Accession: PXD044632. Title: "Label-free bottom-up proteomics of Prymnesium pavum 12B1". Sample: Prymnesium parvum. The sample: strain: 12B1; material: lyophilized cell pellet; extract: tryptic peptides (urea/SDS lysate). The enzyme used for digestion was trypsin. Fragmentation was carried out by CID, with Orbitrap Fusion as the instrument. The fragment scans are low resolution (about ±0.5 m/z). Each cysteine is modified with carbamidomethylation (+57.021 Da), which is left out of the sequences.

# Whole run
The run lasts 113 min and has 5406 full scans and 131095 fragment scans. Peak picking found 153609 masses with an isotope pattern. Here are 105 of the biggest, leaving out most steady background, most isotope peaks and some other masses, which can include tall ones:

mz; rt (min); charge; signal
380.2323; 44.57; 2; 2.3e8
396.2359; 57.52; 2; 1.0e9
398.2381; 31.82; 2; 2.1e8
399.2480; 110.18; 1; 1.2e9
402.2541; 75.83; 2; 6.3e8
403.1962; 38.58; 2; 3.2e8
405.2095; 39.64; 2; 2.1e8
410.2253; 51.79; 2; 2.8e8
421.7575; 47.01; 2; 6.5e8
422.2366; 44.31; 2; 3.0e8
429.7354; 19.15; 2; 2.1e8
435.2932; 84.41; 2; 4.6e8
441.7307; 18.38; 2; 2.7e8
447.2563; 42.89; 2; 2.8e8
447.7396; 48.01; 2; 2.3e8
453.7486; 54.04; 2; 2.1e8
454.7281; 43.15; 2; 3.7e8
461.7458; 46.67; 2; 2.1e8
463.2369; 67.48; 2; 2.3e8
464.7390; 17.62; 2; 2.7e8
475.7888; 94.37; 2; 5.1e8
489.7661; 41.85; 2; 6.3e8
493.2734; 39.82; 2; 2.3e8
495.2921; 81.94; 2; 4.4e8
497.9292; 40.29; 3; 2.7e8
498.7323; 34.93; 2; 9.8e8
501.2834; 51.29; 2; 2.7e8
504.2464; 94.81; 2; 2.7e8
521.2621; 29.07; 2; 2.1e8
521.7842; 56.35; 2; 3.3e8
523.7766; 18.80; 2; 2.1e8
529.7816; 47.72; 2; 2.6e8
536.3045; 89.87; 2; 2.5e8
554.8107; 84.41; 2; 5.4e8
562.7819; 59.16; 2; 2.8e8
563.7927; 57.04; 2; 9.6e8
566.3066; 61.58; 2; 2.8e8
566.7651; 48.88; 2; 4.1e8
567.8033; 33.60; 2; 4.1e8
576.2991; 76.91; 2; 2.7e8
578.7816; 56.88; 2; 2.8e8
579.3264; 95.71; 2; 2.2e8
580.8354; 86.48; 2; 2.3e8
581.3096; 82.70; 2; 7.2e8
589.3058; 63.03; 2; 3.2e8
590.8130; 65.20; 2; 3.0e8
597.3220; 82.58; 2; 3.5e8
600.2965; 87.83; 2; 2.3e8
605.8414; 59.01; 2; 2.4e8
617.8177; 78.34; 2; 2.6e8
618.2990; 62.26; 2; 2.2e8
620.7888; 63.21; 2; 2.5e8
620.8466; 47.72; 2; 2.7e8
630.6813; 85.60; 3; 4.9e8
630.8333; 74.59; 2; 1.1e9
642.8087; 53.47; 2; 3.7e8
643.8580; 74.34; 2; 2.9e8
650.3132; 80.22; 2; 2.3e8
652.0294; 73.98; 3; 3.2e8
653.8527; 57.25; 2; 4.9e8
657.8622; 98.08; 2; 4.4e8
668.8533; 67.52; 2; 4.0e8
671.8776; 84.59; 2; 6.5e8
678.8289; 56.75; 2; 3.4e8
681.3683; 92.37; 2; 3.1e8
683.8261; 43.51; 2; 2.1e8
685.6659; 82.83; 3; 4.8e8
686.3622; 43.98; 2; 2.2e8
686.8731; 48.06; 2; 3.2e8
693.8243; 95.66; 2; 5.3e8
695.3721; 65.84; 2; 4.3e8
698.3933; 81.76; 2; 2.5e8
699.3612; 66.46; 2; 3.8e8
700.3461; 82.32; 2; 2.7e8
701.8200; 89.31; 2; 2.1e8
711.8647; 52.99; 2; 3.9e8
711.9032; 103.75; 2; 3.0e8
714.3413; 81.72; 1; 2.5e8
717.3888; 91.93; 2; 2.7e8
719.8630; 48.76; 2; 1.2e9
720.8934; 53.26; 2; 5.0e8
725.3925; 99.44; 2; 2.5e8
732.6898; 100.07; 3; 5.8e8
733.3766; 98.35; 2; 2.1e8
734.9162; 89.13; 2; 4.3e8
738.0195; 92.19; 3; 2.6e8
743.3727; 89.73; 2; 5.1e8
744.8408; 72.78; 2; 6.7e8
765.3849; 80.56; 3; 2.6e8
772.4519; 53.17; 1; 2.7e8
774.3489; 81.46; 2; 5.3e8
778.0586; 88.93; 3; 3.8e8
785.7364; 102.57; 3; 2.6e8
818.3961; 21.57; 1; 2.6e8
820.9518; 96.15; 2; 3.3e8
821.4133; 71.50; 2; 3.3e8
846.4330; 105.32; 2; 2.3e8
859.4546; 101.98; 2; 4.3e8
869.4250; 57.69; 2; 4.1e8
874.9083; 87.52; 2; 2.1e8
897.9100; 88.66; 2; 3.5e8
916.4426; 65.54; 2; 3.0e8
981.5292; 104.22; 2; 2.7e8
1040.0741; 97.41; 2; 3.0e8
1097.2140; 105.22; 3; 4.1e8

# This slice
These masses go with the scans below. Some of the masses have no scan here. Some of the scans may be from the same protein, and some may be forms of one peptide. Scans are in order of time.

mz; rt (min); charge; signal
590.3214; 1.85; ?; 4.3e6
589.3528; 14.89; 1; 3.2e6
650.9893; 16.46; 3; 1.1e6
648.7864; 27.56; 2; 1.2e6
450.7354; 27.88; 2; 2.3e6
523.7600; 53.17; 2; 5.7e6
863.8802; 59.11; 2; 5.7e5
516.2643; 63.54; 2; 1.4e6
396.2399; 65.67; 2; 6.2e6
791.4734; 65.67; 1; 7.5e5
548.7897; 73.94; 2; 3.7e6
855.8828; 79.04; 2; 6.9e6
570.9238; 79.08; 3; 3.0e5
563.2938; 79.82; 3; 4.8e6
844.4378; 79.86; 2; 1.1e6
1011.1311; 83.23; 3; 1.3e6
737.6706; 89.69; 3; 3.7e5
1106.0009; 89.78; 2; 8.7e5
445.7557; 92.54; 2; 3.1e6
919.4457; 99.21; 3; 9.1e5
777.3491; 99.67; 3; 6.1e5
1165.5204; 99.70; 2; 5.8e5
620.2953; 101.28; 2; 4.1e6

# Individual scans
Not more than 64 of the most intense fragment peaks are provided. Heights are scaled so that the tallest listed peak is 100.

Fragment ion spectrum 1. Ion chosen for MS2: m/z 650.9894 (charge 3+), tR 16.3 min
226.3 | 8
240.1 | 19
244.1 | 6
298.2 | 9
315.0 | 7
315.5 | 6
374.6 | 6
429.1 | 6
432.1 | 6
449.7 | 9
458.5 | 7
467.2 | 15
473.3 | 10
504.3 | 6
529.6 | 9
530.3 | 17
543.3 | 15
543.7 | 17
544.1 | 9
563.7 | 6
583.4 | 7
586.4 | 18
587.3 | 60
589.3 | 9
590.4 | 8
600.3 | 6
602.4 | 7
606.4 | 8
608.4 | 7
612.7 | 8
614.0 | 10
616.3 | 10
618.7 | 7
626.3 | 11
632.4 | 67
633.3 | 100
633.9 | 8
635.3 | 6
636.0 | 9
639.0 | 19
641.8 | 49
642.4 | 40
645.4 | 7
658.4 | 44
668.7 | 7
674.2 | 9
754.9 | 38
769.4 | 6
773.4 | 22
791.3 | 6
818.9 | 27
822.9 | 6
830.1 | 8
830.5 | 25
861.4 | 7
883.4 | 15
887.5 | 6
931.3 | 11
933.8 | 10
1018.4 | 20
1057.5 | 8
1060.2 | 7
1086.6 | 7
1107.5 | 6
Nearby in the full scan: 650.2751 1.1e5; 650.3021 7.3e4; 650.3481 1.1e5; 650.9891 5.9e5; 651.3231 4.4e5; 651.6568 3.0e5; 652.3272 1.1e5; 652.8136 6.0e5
Fragment annotation: 473.3 y4 | 530.3 y5 | 587.3 y6 | 658.4 y7 | 773.4 y8 | 830.5 y9 | 931.3 y10 | 1018.4 y11 | 641.8 y14(2+) | 754.9 y16(2+) | 818.9 y17(2+) | 883.4 y18(2+) | 467.2 b9(2+) | 298.2 b3-17 | 822.9 b18-18(2+)
Candidate peptides:
- NAEKPKPPASTGDAGGPSNR | confident, 99%

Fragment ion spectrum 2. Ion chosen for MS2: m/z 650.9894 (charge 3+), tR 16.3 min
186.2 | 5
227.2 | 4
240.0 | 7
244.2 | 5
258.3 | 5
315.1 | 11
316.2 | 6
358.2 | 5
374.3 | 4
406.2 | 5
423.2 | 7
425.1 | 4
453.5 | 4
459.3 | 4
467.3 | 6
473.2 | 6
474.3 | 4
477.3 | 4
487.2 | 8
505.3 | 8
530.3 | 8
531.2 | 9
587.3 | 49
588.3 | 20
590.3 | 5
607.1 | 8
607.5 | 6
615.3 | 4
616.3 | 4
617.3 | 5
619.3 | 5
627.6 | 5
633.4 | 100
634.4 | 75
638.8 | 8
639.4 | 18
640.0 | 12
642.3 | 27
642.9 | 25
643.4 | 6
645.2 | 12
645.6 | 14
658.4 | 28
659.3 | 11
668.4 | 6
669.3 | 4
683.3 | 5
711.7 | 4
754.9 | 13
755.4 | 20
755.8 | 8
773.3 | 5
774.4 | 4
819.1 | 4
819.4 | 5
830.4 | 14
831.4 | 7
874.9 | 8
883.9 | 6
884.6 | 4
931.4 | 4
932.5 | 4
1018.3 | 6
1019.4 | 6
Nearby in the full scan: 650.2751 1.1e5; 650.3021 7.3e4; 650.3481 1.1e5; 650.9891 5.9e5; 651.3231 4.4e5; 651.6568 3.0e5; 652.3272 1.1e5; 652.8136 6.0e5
The same precursor as scan 1 and at about the same time. The peaks in common include scan 1's y6, y7, y8, y9, y10, y14(2+), y16(2+) and y17(2+).
Fragment annotation: 530.3 y5 | 587.3 y6 | 658.4 y7 | 773.3 y8 | 830.4 y9 | 931.4 y10 | 642.3 y14(2+) | 754.9 y16(2+) | 819.1 y17(2+) | 186.2 b2 | 315.1 b3 | 668.4 b6 | 467.3 b9(2+) | 358.2 y3-18 | 633.4 y14-18(2+) | 645.2 precursor-18(3+) | 588.3 y6 13C | 659.3 y7 13C | 831.4 y9 13C
Candidate peptides:
- NAEKPKPPASTGDAGGPSNR | confident, 99%

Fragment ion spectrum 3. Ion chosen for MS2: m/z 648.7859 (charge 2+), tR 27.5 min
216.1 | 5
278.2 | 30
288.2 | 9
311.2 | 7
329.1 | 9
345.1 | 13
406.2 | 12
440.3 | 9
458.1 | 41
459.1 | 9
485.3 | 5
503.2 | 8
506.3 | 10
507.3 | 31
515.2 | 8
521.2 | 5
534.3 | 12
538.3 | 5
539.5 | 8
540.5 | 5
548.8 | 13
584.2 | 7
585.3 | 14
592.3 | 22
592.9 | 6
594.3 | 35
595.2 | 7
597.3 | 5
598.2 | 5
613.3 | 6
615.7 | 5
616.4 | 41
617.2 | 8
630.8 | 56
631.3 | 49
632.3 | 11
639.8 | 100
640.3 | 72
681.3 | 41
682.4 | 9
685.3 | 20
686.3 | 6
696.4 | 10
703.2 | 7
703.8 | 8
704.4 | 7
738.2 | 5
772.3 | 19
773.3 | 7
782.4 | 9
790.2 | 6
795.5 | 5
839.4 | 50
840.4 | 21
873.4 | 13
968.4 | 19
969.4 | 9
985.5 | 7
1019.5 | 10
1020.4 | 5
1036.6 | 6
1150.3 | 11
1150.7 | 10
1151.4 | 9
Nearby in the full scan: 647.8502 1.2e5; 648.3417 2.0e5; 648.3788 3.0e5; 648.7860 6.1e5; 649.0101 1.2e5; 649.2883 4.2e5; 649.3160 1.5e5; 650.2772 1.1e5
Fragment annotation: 278.2 y2 | 406.2 y3 | 507.3 y4 | 594.3 y5 | 681.3 y6 | 782.4 y7 | 839.4 y8 | 968.4 y9 | 548.8 y10(2+) | 592.3 y11(2+) | 329.1 b3 | 458.1 b4 | 515.2 b5 | 616.4 b6 | 703.2 b7 | 790.2 b8 | 1019.5 b10 | 311.2 b3-18 | 440.3 b4-18 | 598.2 b6-18 | 685.3 b7-18 | 772.3 b8-18 | 873.4 b9-18 | 639.8 precursor-18(2+) | 459.1 b4 13C | 595.2 y5 13C | 617.2 b6 13C | 682.4 y6 13C | 840.4 y8 13C | 969.4 y9 13C | 1020.4 b10 13C
Candidate peptides:
- (ac)-ASQEGTSSTQMK | confident, 99%

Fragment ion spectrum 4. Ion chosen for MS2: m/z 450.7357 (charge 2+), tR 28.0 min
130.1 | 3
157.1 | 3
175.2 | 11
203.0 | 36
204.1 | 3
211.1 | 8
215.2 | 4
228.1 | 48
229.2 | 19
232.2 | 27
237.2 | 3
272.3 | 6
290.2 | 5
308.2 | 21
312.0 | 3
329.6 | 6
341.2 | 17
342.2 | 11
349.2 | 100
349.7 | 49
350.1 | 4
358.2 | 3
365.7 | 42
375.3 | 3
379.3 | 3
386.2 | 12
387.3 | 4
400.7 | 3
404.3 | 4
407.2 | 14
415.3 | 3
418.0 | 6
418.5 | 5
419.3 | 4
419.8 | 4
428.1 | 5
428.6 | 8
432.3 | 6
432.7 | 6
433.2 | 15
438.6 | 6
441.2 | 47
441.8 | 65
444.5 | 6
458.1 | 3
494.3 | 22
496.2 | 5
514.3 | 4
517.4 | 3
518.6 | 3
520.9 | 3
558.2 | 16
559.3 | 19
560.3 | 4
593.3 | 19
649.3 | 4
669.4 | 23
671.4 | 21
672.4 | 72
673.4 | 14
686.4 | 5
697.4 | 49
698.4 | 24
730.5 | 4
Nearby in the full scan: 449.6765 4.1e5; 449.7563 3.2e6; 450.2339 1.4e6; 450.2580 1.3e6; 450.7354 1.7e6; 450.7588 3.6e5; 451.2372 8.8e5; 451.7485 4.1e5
Fragment annotation: 175.2 y1 | 232.2 y2 | 494.3 y4 | 593.3 y5 | 365.7 y6(2+) | 415.3 y7(2+) | 308.2 b3 | 407.2 b4 | 669.4 b6 | 157.1 y1-18 | 215.2 y2-17 | 290.2 b3-18 | 441.8 precursor-18(2+)
Candidate peptides:
- AVHVFDGR | confident, 99%

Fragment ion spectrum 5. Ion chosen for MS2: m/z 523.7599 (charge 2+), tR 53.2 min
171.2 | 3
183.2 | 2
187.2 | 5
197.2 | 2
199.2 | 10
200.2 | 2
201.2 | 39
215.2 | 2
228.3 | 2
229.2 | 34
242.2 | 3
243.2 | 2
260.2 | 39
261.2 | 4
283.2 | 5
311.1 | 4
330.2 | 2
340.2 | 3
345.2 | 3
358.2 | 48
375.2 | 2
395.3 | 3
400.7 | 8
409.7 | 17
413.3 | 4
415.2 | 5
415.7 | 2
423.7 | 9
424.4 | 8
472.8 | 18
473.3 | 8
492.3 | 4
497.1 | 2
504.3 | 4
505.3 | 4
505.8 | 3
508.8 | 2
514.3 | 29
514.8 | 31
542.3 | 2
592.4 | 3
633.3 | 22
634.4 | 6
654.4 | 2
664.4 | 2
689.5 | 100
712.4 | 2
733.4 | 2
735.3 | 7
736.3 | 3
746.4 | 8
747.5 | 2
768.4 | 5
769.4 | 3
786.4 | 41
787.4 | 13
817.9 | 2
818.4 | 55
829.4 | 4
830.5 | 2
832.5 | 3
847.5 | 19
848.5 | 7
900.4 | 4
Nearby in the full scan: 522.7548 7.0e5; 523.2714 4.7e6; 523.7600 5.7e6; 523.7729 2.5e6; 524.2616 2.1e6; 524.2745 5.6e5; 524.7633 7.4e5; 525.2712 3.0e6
Fragment annotation: 260.2 y2 | 592.4 y6 | 689.5 y7 | 345.2 y7(2+) | 818.4 y8 | 409.7 y8(2+) | 229.2 b2 | 358.2 b3 | 542.3 b5 | 787.4 b8 | 900.4 b9 | 242.2 y2-18 | 400.7 y8-18(2+) | 340.2 b3-18 | 201.2 a2 | 330.2 a3 | 514.8 precursor-18(2+)
Candidate peptides:
- DIEPSGGMIK | probable, 85%
- another sequence or form | unlikely, 15%

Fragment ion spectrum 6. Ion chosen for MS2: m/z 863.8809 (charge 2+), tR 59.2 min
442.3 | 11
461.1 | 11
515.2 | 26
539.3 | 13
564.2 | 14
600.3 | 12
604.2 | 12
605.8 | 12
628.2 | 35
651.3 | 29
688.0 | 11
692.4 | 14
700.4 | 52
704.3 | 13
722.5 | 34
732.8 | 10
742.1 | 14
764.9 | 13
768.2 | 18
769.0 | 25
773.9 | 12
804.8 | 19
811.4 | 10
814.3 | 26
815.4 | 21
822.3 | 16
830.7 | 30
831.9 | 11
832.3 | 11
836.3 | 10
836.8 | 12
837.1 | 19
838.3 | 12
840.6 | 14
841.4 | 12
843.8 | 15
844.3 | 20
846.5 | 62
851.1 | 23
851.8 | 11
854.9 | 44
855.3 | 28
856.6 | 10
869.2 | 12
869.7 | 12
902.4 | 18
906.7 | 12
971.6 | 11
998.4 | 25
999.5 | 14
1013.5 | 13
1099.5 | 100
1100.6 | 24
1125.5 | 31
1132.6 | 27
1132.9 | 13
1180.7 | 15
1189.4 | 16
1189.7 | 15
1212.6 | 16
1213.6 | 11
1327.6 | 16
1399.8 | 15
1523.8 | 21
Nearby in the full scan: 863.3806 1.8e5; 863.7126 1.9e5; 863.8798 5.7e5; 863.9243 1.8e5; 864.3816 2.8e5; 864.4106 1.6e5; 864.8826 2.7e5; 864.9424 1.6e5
Fragment annotation: 564.2 y5 | 651.3 y6 | 722.5 y7 | 869.2 y8 | 998.4 y9 | 1099.5 y10 | 1212.6 y11 | 1327.6 y12 | 814.3 y16(2+) | 515.2 b6 | 628.2 b7 | 1523.8 b15 | 704.3 y7-18 | 600.3 a7 | 854.9 precursor-18(2+) | 999.5 y9 13C | 1100.6 y10 13C | 1213.6 y11 13C
Candidate peptides:
- VADGGDITEM(ox)ASCSLGK | confident, 99%

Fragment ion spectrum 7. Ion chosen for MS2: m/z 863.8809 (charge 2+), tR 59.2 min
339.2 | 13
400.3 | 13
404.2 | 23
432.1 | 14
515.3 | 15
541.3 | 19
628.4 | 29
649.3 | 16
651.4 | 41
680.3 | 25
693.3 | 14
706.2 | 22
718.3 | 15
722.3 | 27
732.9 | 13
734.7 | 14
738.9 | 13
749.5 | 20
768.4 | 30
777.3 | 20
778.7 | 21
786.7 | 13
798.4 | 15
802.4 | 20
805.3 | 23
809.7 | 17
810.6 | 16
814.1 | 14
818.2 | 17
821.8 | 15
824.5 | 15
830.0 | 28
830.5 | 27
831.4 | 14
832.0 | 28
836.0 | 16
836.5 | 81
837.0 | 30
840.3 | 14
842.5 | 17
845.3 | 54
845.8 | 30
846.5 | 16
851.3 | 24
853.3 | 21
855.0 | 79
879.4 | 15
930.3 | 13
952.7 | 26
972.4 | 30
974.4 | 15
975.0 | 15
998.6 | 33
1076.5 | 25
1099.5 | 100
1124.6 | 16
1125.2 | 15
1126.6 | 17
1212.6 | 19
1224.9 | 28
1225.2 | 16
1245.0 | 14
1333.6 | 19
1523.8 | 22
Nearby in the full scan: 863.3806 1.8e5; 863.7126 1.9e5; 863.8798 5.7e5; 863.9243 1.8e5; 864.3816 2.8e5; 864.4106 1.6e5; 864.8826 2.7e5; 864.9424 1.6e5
The same precursor as scan 6 and at about the same time. The peaks in common include that scan's b6, b7, b15, y6, y7, y9, y10 and y11.
Fragment annotation: 404.2 y4 | 651.4 y6 | 722.3 y7 | 998.6 y9 | 1099.5 y10 | 1212.6 y11 | 400.3 b5 | 515.3 b6 | 628.4 b7 | 1076.5 b11 | 1523.8 b15 | 840.3 b9-18 | 855.0 precursor-18(2+)
Candidate peptides:
- VADGGDITEM(ox)ASCSLGK | confident, 99%

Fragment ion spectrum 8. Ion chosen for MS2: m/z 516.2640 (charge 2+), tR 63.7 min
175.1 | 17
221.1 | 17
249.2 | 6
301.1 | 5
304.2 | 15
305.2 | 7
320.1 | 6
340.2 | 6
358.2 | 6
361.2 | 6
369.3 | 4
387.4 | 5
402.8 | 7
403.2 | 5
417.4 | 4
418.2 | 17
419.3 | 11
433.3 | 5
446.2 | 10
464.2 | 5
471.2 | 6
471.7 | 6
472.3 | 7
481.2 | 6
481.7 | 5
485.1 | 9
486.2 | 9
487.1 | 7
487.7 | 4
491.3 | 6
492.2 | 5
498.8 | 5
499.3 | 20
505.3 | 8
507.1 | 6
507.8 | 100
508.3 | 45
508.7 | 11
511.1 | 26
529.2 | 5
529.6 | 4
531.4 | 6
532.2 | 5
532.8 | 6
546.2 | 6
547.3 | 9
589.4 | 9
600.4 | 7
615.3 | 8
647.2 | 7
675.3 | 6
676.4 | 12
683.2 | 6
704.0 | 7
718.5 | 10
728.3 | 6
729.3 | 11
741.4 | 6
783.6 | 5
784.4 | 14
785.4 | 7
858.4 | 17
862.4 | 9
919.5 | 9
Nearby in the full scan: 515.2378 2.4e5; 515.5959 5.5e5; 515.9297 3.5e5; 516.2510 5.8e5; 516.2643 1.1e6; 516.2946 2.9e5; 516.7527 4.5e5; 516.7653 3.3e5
Fragment annotation: no ion series assigned
Candidate peptides: unassigned

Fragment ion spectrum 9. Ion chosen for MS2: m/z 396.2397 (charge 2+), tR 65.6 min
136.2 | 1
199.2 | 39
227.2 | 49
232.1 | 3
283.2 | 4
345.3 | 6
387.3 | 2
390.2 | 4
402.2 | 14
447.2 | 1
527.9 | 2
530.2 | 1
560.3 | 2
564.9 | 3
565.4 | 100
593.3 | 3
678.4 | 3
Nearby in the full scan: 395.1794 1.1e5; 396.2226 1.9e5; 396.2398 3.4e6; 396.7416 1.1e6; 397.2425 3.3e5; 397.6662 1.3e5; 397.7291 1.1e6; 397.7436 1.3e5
Fragment annotation: 232.1 y2 | 345.3 y3 | 402.2 y4 | 565.4 y5 | 283.2 y5(2+) | 678.4 y6 | 227.2 b2 | 390.2 b3 | 447.2 b4 | 560.3 b5 | 199.2 a2 | 387.3 precursor-18(2+) | 136.2 Imm-Y
Candidate peptides:
- LLYGLGR | probable, 95%

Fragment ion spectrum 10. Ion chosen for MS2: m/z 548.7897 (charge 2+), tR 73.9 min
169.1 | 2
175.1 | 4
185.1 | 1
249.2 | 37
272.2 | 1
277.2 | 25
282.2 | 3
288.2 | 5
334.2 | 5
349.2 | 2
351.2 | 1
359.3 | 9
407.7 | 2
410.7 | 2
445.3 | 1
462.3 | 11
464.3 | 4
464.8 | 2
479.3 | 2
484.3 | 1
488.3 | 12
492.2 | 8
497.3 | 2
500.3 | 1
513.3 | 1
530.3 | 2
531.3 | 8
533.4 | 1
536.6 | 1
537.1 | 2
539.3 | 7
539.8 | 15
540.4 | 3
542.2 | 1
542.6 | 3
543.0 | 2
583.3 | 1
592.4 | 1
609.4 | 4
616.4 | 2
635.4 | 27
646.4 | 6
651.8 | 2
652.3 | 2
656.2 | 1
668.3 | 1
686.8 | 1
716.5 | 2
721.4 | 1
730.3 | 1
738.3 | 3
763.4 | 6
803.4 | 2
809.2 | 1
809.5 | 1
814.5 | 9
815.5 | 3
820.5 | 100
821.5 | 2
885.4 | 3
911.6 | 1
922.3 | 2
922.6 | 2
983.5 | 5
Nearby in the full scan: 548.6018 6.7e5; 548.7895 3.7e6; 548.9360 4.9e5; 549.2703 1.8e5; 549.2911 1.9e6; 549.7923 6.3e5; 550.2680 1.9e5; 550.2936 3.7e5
Fragment annotation: 175.1 y1 | 288.2 y2 | 359.3 y3 | 488.3 y4 | 635.4 y5 | 763.4 y6 | 820.5 y7 | 410.7 y7(2+) | 983.5 y8 | 492.2 y8(2+) | 277.2 b2 | 334.2 b3 | 462.3 b4 | 609.4 b5 | 738.3 b6 | 803.4 y7-17 | 249.2 a2 | 539.8 precursor-18(2+) | 821.5 y7 13C
Candidate peptides:
- LYGQFEALR | confident, 99%

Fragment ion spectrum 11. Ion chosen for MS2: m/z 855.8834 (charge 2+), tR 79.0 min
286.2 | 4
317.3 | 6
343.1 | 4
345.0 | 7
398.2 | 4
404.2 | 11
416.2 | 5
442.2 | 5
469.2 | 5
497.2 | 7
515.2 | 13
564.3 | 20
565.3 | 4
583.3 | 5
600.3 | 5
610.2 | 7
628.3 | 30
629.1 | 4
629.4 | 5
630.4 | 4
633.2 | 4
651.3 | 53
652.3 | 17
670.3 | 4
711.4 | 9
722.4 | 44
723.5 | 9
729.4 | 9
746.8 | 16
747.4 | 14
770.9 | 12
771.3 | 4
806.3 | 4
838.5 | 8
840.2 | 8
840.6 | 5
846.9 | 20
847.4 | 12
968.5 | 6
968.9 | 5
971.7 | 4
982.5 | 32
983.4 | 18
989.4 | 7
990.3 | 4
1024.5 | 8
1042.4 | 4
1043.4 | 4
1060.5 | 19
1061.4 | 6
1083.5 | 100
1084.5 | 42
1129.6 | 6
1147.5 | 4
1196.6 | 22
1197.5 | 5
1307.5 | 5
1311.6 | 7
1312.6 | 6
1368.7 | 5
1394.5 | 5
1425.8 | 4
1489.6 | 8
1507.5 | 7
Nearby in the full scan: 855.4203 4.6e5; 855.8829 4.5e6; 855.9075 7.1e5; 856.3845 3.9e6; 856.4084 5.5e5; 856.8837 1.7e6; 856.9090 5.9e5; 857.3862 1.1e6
Compared with scan 6, the neutral mass is about 15.99 Da lighter. Shared peaks include that scan's b6, b7, y5, y6 and y7. Shifted by that mass: that scan's b15 to 1507.5, y9 to 982.5, y10 to 1083.5, y11 to 1196.6, y12 to 1311.6.
Fragment annotation: 317.3 y3 | 404.2 y4 | 564.3 y5 | 651.3 y6 | 722.4 y7 | 982.5 y9 | 1083.5 y10 | 1196.6 y11 | 1311.6 y12 | 1368.7 y13 | 1425.8 y14 | 770.9 y15(2+) | 806.3 y16(2+) | 286.2 b3 | 343.1 b4 | 515.2 b6 | 628.3 b7 | 729.4 b8 | 989.4 b10 | 1060.5 b11 | 1147.5 b12 | 1307.5 b13 | 1394.5 b14 | 1507.5 b15 | 633.2 y6-18 | 497.2 b6-18 | 610.2 b7-18 | 711.4 b8-18 | 1042.4 b11-18 | 1043.4 b11-17 | 1129.6 b12-18 | 1489.6 b15-18 | 600.3 a7 | 846.9 precursor-18(2+) | 565.3 y5 13C | 629.1 b7 13C | 652.3 y6 13C | 723.5 y7 13C | 983.4 y9 13C | 990.3 b10 13C | 1061.4 b11 13C | 1084.5 y10 13C | 1197.5 y11 13C | 1312.6 y12 13C
Candidate peptides:
- VADGGDITEMASCSLGK | confident, 99%

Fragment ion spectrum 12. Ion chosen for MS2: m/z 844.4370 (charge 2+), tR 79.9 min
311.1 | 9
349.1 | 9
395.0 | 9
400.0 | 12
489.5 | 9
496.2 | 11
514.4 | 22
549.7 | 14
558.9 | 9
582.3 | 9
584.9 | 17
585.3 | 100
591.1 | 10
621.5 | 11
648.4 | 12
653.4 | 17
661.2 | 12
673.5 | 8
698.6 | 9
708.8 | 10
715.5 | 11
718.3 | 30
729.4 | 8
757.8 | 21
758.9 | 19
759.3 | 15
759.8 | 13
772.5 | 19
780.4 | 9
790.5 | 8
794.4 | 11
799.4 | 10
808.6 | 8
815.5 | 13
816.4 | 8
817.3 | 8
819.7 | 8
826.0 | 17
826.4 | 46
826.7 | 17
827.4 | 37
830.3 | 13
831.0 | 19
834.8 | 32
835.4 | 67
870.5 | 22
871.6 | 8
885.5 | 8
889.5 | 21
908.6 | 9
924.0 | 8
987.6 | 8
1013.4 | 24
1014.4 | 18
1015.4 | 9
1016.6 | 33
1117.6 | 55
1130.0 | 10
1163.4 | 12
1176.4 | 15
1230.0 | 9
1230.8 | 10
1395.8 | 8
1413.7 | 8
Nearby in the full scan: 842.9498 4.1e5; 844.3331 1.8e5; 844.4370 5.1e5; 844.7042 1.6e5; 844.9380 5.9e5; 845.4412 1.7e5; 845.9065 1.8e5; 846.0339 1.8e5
Fragment annotation: 514.4 y4 | 661.2 y5 | 718.3 y6 | 1016.6 y9 | 1117.6 y10 | 1230.8 y11 | 729.4 b8 | 1395.8 b14-17 | 835.4 precursor-18(2+)
Candidate peptides:
- EGSALITGLQGFHTTR | confident, 99%

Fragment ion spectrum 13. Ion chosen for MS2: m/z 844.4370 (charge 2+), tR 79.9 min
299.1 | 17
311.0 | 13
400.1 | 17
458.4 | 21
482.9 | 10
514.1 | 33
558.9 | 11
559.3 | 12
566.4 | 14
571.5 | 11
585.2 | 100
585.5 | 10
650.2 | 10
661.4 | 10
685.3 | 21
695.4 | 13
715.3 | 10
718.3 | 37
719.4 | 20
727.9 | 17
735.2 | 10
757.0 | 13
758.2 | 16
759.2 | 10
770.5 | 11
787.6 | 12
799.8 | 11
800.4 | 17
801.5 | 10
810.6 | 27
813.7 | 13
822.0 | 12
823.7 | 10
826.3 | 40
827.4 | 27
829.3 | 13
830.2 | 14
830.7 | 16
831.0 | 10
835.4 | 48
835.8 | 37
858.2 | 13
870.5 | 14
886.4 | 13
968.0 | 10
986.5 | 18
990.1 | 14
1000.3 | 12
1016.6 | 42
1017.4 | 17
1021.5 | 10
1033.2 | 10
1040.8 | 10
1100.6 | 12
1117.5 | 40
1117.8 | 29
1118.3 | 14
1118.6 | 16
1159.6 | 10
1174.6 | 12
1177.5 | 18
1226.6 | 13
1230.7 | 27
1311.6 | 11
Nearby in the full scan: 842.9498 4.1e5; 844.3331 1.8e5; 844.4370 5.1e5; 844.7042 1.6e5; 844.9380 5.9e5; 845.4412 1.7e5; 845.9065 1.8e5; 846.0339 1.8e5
Same precursor as scan 12 and at about the same time. Shared peaks include that scan's y4, y5, y6, y9, y10 and y11.
Fragment annotation: 514.1 y4 | 661.4 y5 | 718.3 y6 | 1016.6 y9 | 1117.5 y10 | 559.3 y10(2+) | 1230.7 y11 | 458.4 b5 | 571.5 b6 | 1174.6 b12 | 1311.6 b13 | 829.3 y7-17 | 835.4 precursor-18(2+) | 719.4 y6 13C | 1017.4 y9 13C
Candidate peptides:
- EGSALITGLQGFHTTR | confident, 99%

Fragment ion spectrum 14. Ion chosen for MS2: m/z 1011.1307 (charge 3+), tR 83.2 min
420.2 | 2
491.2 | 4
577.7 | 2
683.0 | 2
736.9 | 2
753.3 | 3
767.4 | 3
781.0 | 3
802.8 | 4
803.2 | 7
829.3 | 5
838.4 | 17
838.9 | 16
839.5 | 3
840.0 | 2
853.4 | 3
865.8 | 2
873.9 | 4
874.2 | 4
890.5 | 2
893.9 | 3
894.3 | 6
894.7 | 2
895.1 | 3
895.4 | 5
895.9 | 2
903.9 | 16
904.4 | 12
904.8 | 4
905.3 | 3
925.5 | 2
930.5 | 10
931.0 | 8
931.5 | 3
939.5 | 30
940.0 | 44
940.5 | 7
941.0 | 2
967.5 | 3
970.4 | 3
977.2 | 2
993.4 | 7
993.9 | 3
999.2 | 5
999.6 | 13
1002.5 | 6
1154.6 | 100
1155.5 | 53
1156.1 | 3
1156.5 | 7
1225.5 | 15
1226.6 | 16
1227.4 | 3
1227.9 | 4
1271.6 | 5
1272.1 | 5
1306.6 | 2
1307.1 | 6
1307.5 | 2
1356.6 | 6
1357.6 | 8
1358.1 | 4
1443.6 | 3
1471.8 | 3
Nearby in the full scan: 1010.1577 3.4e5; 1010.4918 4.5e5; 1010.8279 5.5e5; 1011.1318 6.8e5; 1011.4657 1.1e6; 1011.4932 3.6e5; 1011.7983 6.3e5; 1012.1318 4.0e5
Fragment annotation: 420.2 y4 | 491.2 y5 | 753.3 y7 | 1154.6 y11 | 1225.5 y12 | 1356.6 y13 | 838.4 b15(2+) | 903.9 b16(2+) | 939.5 b17(2+) | 1306.6 b24(2+) | 930.5 b17-18(2+) | 1155.5 y11 13C
Candidate peptides:
- AQLYTQHQYEVTAAAMAPSGCYVATGDK | probable, 90%

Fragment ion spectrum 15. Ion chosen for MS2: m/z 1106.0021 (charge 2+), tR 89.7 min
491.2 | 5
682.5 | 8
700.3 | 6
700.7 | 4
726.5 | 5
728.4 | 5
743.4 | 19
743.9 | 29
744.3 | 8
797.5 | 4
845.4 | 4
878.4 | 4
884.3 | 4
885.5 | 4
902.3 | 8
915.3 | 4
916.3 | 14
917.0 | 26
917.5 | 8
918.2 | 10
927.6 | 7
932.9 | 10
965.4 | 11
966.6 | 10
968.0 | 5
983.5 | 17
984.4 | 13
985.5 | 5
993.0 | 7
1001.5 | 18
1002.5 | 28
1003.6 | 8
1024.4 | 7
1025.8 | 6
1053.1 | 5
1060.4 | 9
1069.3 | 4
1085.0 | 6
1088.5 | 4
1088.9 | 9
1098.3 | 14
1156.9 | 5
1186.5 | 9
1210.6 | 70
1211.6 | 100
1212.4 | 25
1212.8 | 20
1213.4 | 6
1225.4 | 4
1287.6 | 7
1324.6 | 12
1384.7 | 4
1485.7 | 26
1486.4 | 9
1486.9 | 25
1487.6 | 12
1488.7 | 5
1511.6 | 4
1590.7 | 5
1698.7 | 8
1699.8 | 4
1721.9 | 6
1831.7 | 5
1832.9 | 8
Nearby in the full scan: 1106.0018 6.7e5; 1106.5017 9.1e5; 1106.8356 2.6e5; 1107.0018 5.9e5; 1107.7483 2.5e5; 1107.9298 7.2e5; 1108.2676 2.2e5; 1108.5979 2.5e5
Fragment annotation: 491.2 y4 | 927.6 y7 | 1210.6 y10 | 1511.6 y13 | 700.3 b7 | 1001.5 b10 | 682.5 b7-18 | 983.5 b10-18 | 984.4 b10-18 13C
Candidate peptides:
- EVVADGESTLPGECYIAMNR | probable, 90%

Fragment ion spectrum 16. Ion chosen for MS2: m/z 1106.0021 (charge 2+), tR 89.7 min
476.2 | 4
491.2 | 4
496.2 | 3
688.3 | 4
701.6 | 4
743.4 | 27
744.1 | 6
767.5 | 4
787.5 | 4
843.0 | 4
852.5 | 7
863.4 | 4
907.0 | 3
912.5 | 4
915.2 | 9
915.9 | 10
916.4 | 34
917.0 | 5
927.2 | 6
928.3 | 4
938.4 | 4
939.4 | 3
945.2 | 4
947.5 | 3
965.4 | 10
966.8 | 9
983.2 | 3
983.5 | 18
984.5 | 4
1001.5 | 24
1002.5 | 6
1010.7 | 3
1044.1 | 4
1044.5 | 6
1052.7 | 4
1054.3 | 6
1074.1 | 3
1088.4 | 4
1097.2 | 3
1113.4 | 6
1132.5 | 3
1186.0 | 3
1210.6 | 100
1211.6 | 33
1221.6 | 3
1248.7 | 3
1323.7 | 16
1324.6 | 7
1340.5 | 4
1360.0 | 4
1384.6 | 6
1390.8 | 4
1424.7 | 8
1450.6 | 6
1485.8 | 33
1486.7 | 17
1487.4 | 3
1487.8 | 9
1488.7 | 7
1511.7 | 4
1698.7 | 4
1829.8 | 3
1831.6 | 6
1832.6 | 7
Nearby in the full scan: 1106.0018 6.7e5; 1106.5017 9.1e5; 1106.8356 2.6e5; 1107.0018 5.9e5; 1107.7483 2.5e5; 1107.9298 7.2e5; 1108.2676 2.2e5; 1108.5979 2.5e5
The same precursor as scan 15 and at about the same time. Shared peaks include that scan's b10, y4, y10 and y13.
Fragment annotation: 491.2 y4 | 767.5 y6 | 1113.4 y9 | 1210.6 y10 | 1323.7 y11 | 1424.7 y12 | 1511.7 y13 | 907.0 y16(2+) | 787.5 b8 | 1001.5 b10 | 496.2 b5-18 | 983.5 b10-18 | 1097.2 precursor-18(2+) | 984.5 b10-18 13C | 1002.5 b10 13C | 1211.6 y10 13C | 1324.6 y11 13C
Candidate peptides:
- EVVADGESTLPGECYIAMNR | probable, 90%

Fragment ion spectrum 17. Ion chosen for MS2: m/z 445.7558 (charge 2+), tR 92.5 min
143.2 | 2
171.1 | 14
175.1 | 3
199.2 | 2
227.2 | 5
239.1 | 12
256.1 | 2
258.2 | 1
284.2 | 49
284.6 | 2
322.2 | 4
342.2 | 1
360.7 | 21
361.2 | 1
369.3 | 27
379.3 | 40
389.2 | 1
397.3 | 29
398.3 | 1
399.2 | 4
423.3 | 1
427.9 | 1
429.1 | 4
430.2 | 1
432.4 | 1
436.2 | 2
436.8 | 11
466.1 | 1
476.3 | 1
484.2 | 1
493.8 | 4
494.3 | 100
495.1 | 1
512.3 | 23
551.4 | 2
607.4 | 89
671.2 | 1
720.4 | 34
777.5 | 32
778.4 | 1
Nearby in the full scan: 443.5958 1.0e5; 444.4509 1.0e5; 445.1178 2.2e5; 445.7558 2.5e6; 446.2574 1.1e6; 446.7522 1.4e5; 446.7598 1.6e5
Fragment annotation: 175.1 y1 | 322.2 y2 | 379.3 y3 | 494.3 y4 | 607.4 y5 | 720.4 y6 | 360.7 y6(2+) | 777.5 y7 | 171.1 b2 | 284.2 b3 | 397.3 b4 | 512.3 b5 | 143.2 a2 | 256.1 a3 | 369.3 a4 | 436.8 precursor-18(2+) | 398.3 b4 13C | 778.4 y7 13C
Candidate peptides:
- LGLLDGFR | confident, 99%

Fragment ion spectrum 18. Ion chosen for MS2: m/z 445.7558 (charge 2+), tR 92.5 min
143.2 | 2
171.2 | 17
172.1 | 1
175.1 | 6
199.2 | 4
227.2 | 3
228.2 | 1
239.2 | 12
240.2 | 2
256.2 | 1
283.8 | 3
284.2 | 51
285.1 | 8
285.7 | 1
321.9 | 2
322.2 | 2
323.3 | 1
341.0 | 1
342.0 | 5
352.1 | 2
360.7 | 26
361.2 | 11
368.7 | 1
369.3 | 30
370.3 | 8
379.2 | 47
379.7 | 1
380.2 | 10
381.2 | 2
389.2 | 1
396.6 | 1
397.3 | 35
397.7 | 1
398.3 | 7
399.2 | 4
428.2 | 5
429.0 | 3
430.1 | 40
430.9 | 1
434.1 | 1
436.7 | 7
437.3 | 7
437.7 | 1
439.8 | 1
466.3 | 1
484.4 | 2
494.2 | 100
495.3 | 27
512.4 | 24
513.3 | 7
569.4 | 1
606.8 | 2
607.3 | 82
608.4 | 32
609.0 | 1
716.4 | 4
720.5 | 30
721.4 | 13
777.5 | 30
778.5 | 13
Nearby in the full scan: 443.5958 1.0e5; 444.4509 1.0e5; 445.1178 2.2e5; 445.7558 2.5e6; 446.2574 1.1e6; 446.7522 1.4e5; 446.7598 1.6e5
Same precursor as scan 17 and at about the same time. The peaks in common include that scan's y1, y2, y3, y4, y5, y6, y6(2+) and y7.
Fragment annotation: 175.1 y1 | 322.2 y2 | 379.2 y3 | 494.2 y4 | 607.3 y5 | 720.5 y6 | 360.7 y6(2+) | 777.5 y7 | 171.2 b2 | 284.2 b3 | 397.3 b4 | 512.4 b5 | 716.4 b7 | 361.2 y3-18 | 143.2 a2 | 436.7 precursor-18(2+) | 495.3 y4 13C | 513.3 b5 13C | 608.4 y5 13C | 721.4 y6 13C | 778.5 y7 13C
Candidate peptides:
- LGLLDGFR | confident, 99%

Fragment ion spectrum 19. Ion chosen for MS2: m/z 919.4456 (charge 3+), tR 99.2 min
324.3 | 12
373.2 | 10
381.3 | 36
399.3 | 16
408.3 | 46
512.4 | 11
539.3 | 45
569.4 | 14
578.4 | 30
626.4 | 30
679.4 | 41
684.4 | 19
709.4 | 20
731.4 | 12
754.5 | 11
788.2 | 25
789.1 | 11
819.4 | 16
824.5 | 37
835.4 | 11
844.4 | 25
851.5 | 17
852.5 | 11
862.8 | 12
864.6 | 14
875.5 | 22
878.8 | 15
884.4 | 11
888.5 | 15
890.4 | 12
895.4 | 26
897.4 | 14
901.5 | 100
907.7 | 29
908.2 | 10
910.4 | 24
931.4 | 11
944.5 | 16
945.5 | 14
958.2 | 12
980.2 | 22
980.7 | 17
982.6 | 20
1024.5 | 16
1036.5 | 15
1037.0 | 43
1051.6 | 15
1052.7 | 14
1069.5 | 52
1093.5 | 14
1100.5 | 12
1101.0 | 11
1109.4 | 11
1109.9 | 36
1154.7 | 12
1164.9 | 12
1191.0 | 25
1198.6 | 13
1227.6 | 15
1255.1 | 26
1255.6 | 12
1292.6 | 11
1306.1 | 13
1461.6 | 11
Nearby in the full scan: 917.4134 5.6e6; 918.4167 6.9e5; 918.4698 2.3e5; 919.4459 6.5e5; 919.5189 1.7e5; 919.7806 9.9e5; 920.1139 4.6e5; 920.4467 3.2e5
Fragment annotation: 539.3 y4 | 709.4 y6 | 824.5 y7 | 895.4 y8 | 982.6 y9 | 1069.5 y10 | 1461.6 b14 | 731.4 b14(2+) | 788.2 b15(2+) | 844.4 b16(2+) | 931.4 b18(2+) | 1024.5 b20(2+) | 1109.9 b22(2+) | 1191.0 b23(2+) | 1255.1 b24(2+) | 1306.1 b25(2+) | 1051.6 y10-18 | 958.2 b19-18(2+)
Candidate peptides:
- SNGEIVSIGRDDSMLISSADGIYQTK | probable, 90%

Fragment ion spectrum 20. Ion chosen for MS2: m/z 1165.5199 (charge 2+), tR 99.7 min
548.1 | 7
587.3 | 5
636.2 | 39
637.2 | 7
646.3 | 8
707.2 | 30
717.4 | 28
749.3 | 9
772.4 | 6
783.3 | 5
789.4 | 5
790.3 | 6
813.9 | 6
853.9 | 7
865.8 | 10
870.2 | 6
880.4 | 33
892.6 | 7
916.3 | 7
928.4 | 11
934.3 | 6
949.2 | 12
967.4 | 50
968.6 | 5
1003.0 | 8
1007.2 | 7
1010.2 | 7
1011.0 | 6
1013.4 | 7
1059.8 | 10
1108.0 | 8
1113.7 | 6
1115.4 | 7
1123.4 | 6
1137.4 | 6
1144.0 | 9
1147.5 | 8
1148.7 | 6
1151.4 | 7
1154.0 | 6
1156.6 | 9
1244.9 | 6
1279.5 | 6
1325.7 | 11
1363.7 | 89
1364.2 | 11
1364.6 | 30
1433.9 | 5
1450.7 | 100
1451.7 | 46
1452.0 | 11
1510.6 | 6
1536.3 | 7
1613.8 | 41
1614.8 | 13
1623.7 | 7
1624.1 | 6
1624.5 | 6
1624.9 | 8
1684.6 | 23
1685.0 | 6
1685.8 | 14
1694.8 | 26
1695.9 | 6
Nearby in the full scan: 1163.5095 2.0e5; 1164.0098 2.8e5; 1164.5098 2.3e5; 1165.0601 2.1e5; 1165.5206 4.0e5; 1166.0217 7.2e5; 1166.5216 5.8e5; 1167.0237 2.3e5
Fragment annotation: 636.2 y6 | 707.2 y7 | 1363.7 y13 | 1450.7 y14 | 1613.8 y15 | 1684.6 y16 | 892.6 y17(2+) | 1108.0 y21(2+) | 646.3 b6 | 717.4 b7 | 880.4 b8 | 967.4 b9 | 1510.6 b14 | 1623.7 b15 | 1694.8 b16 | 1156.6 precursor-18(2+) | 637.2 y6 13C | 968.6 b9 13C | 1451.7 y14 13C | 1614.8 y15 13C | 1695.9 b16 13C
Candidate peptides:
- DAISCVAYSPDSMLLASGCANK | probable, 90%

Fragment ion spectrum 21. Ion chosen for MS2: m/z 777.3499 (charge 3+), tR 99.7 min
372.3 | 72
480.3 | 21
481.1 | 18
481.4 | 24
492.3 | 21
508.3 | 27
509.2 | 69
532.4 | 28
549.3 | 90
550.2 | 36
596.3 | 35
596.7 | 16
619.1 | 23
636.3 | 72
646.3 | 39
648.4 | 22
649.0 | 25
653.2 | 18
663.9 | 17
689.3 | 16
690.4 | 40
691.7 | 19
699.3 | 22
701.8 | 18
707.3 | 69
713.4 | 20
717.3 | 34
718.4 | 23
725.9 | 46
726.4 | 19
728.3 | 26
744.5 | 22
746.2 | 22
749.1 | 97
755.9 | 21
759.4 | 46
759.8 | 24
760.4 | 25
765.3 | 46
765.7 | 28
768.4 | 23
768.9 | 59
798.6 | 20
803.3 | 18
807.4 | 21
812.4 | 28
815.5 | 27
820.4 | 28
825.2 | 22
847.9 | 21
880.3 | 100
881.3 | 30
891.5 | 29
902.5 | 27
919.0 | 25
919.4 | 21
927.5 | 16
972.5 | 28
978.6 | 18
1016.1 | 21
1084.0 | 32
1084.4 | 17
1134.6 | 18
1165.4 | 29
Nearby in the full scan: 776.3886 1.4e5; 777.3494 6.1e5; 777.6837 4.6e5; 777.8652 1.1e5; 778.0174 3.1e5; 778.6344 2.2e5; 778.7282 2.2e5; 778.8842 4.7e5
Same neutral mass as scan 20, at another charge and at about the same time. Shared peaks include scan 20's b6, b7, b8, y6 and y7.
Fragment annotation: 492.3 y4 | 549.3 y5 | 636.3 y6 | 707.3 y7 | 820.4 y8 | 725.9 y14(2+) | 807.4 y15(2+) | 972.5 y18(2+) | 1016.1 y19(2+) | 646.3 b6 | 717.3 b7 | 880.3 b8 | 755.9 b14(2+) | 812.4 b15(2+) | 847.9 b16(2+) | 891.5 b17(2+) | 1134.6 y11-17 | 689.3 y7-18 or a7 | 699.3 b13(2+) or b7-18 | 550.2 y5 13C | 881.3 b8 13C
Candidate peptides:
- DAISCVAYSPDSMLLASGCANK | confident, 99%

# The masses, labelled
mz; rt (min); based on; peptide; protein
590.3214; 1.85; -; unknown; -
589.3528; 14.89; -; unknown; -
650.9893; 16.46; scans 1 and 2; NAEKPKPPASTGDAGGPSNR; ABM domain-containing protein (A0AB34IRT0)
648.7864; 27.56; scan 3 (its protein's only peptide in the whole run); (ac)-ASQEGTSSTQMK; Bicarbonate transporter-like transmembrane domain-containing protein (A0AB34J597) (rests on one peptide)
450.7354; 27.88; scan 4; AVHVFDGR; Intraflagellar transport protein 122 homolog (A0AB34K4D8)
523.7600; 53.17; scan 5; DIEPSGGMIK; Intraflagellar transport protein 122 homolog (A0AB34K4D8)
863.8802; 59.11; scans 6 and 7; VADGGDITEM(ox)ASCSLGK; Intraflagellar transport protein 122 homolog (A0AB34K4D8)
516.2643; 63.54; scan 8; unknown; -
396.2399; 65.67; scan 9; LLYGLGR; Intraflagellar transport protein 122 homolog (A0AB34K4D8)
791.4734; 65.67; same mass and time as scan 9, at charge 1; LLYGLGR; Intraflagellar transport protein 122 homolog (A0AB34K4D8)
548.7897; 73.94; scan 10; LYGQFEALR; Uncharacterized protein (A0AB34JEC5)
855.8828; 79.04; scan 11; VADGGDITEMASCSLGK; Intraflagellar transport protein 122 homolog (A0AB34K4D8)
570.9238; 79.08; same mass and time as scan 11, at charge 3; VADGGDITEMASCSLGK; Intraflagellar transport protein 122 homolog (A0AB34K4D8)
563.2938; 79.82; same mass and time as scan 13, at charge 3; EGSALITGLQGFHTTR; Intraflagellar transport protein 122 homolog (A0AB34K4D8)
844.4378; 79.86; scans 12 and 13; EGSALITGLQGFHTTR; Intraflagellar transport protein 122 homolog (A0AB34K4D8)
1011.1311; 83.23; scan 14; AQLYTQHQYEVTAAAMAPSGCYVATGDK; Intraflagellar transport protein 122 homolog (A0AB34K4D8)
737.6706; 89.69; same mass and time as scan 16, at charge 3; EVVADGESTLPGECYIAMNR; ABM domain-containing protein (A0AB34IRT0)
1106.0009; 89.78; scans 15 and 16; EVVADGESTLPGECYIAMNR; ABM domain-containing protein (A0AB34IRT0)
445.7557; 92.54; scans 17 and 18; LGLLDGFR; ABM domain-containing protein (A0AB34IRT0)
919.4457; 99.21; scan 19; SNGEIVSIGRDDSMLISSADGIYQTK; Intraflagellar transport protein 122 homolog (A0AB34K4D8)
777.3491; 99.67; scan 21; DAISCVAYSPDSMLLASGCANK; Intraflagellar transport protein 122 homolog (A0AB34K4D8)
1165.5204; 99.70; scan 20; DAISCVAYSPDSMLLASGCANK; Intraflagellar transport protein 122 homolog (A0AB34K4D8)
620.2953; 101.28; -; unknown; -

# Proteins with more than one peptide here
- Scans 1, 2, 15, 16, 17 and 18: 3 peptides of ABM domain-containing protein (AB1Y20_012339, A0AB34IRT0). These scans cover residues 81-88, 180-199 and 262-281 of its 306 residues.
- Scans 4, 5, 6, 7, 9, 11, 12, 13, 14, 19, 20 and 21: 8 peptides of Intraflagellar transport protein 122 homolog (AB1Y20_010272, A0AB34K4D8). These scans cover residues 35-41, 47-84, 266-282, 387-412, 476-483, 496-517 and 526-541 of its 613 residues.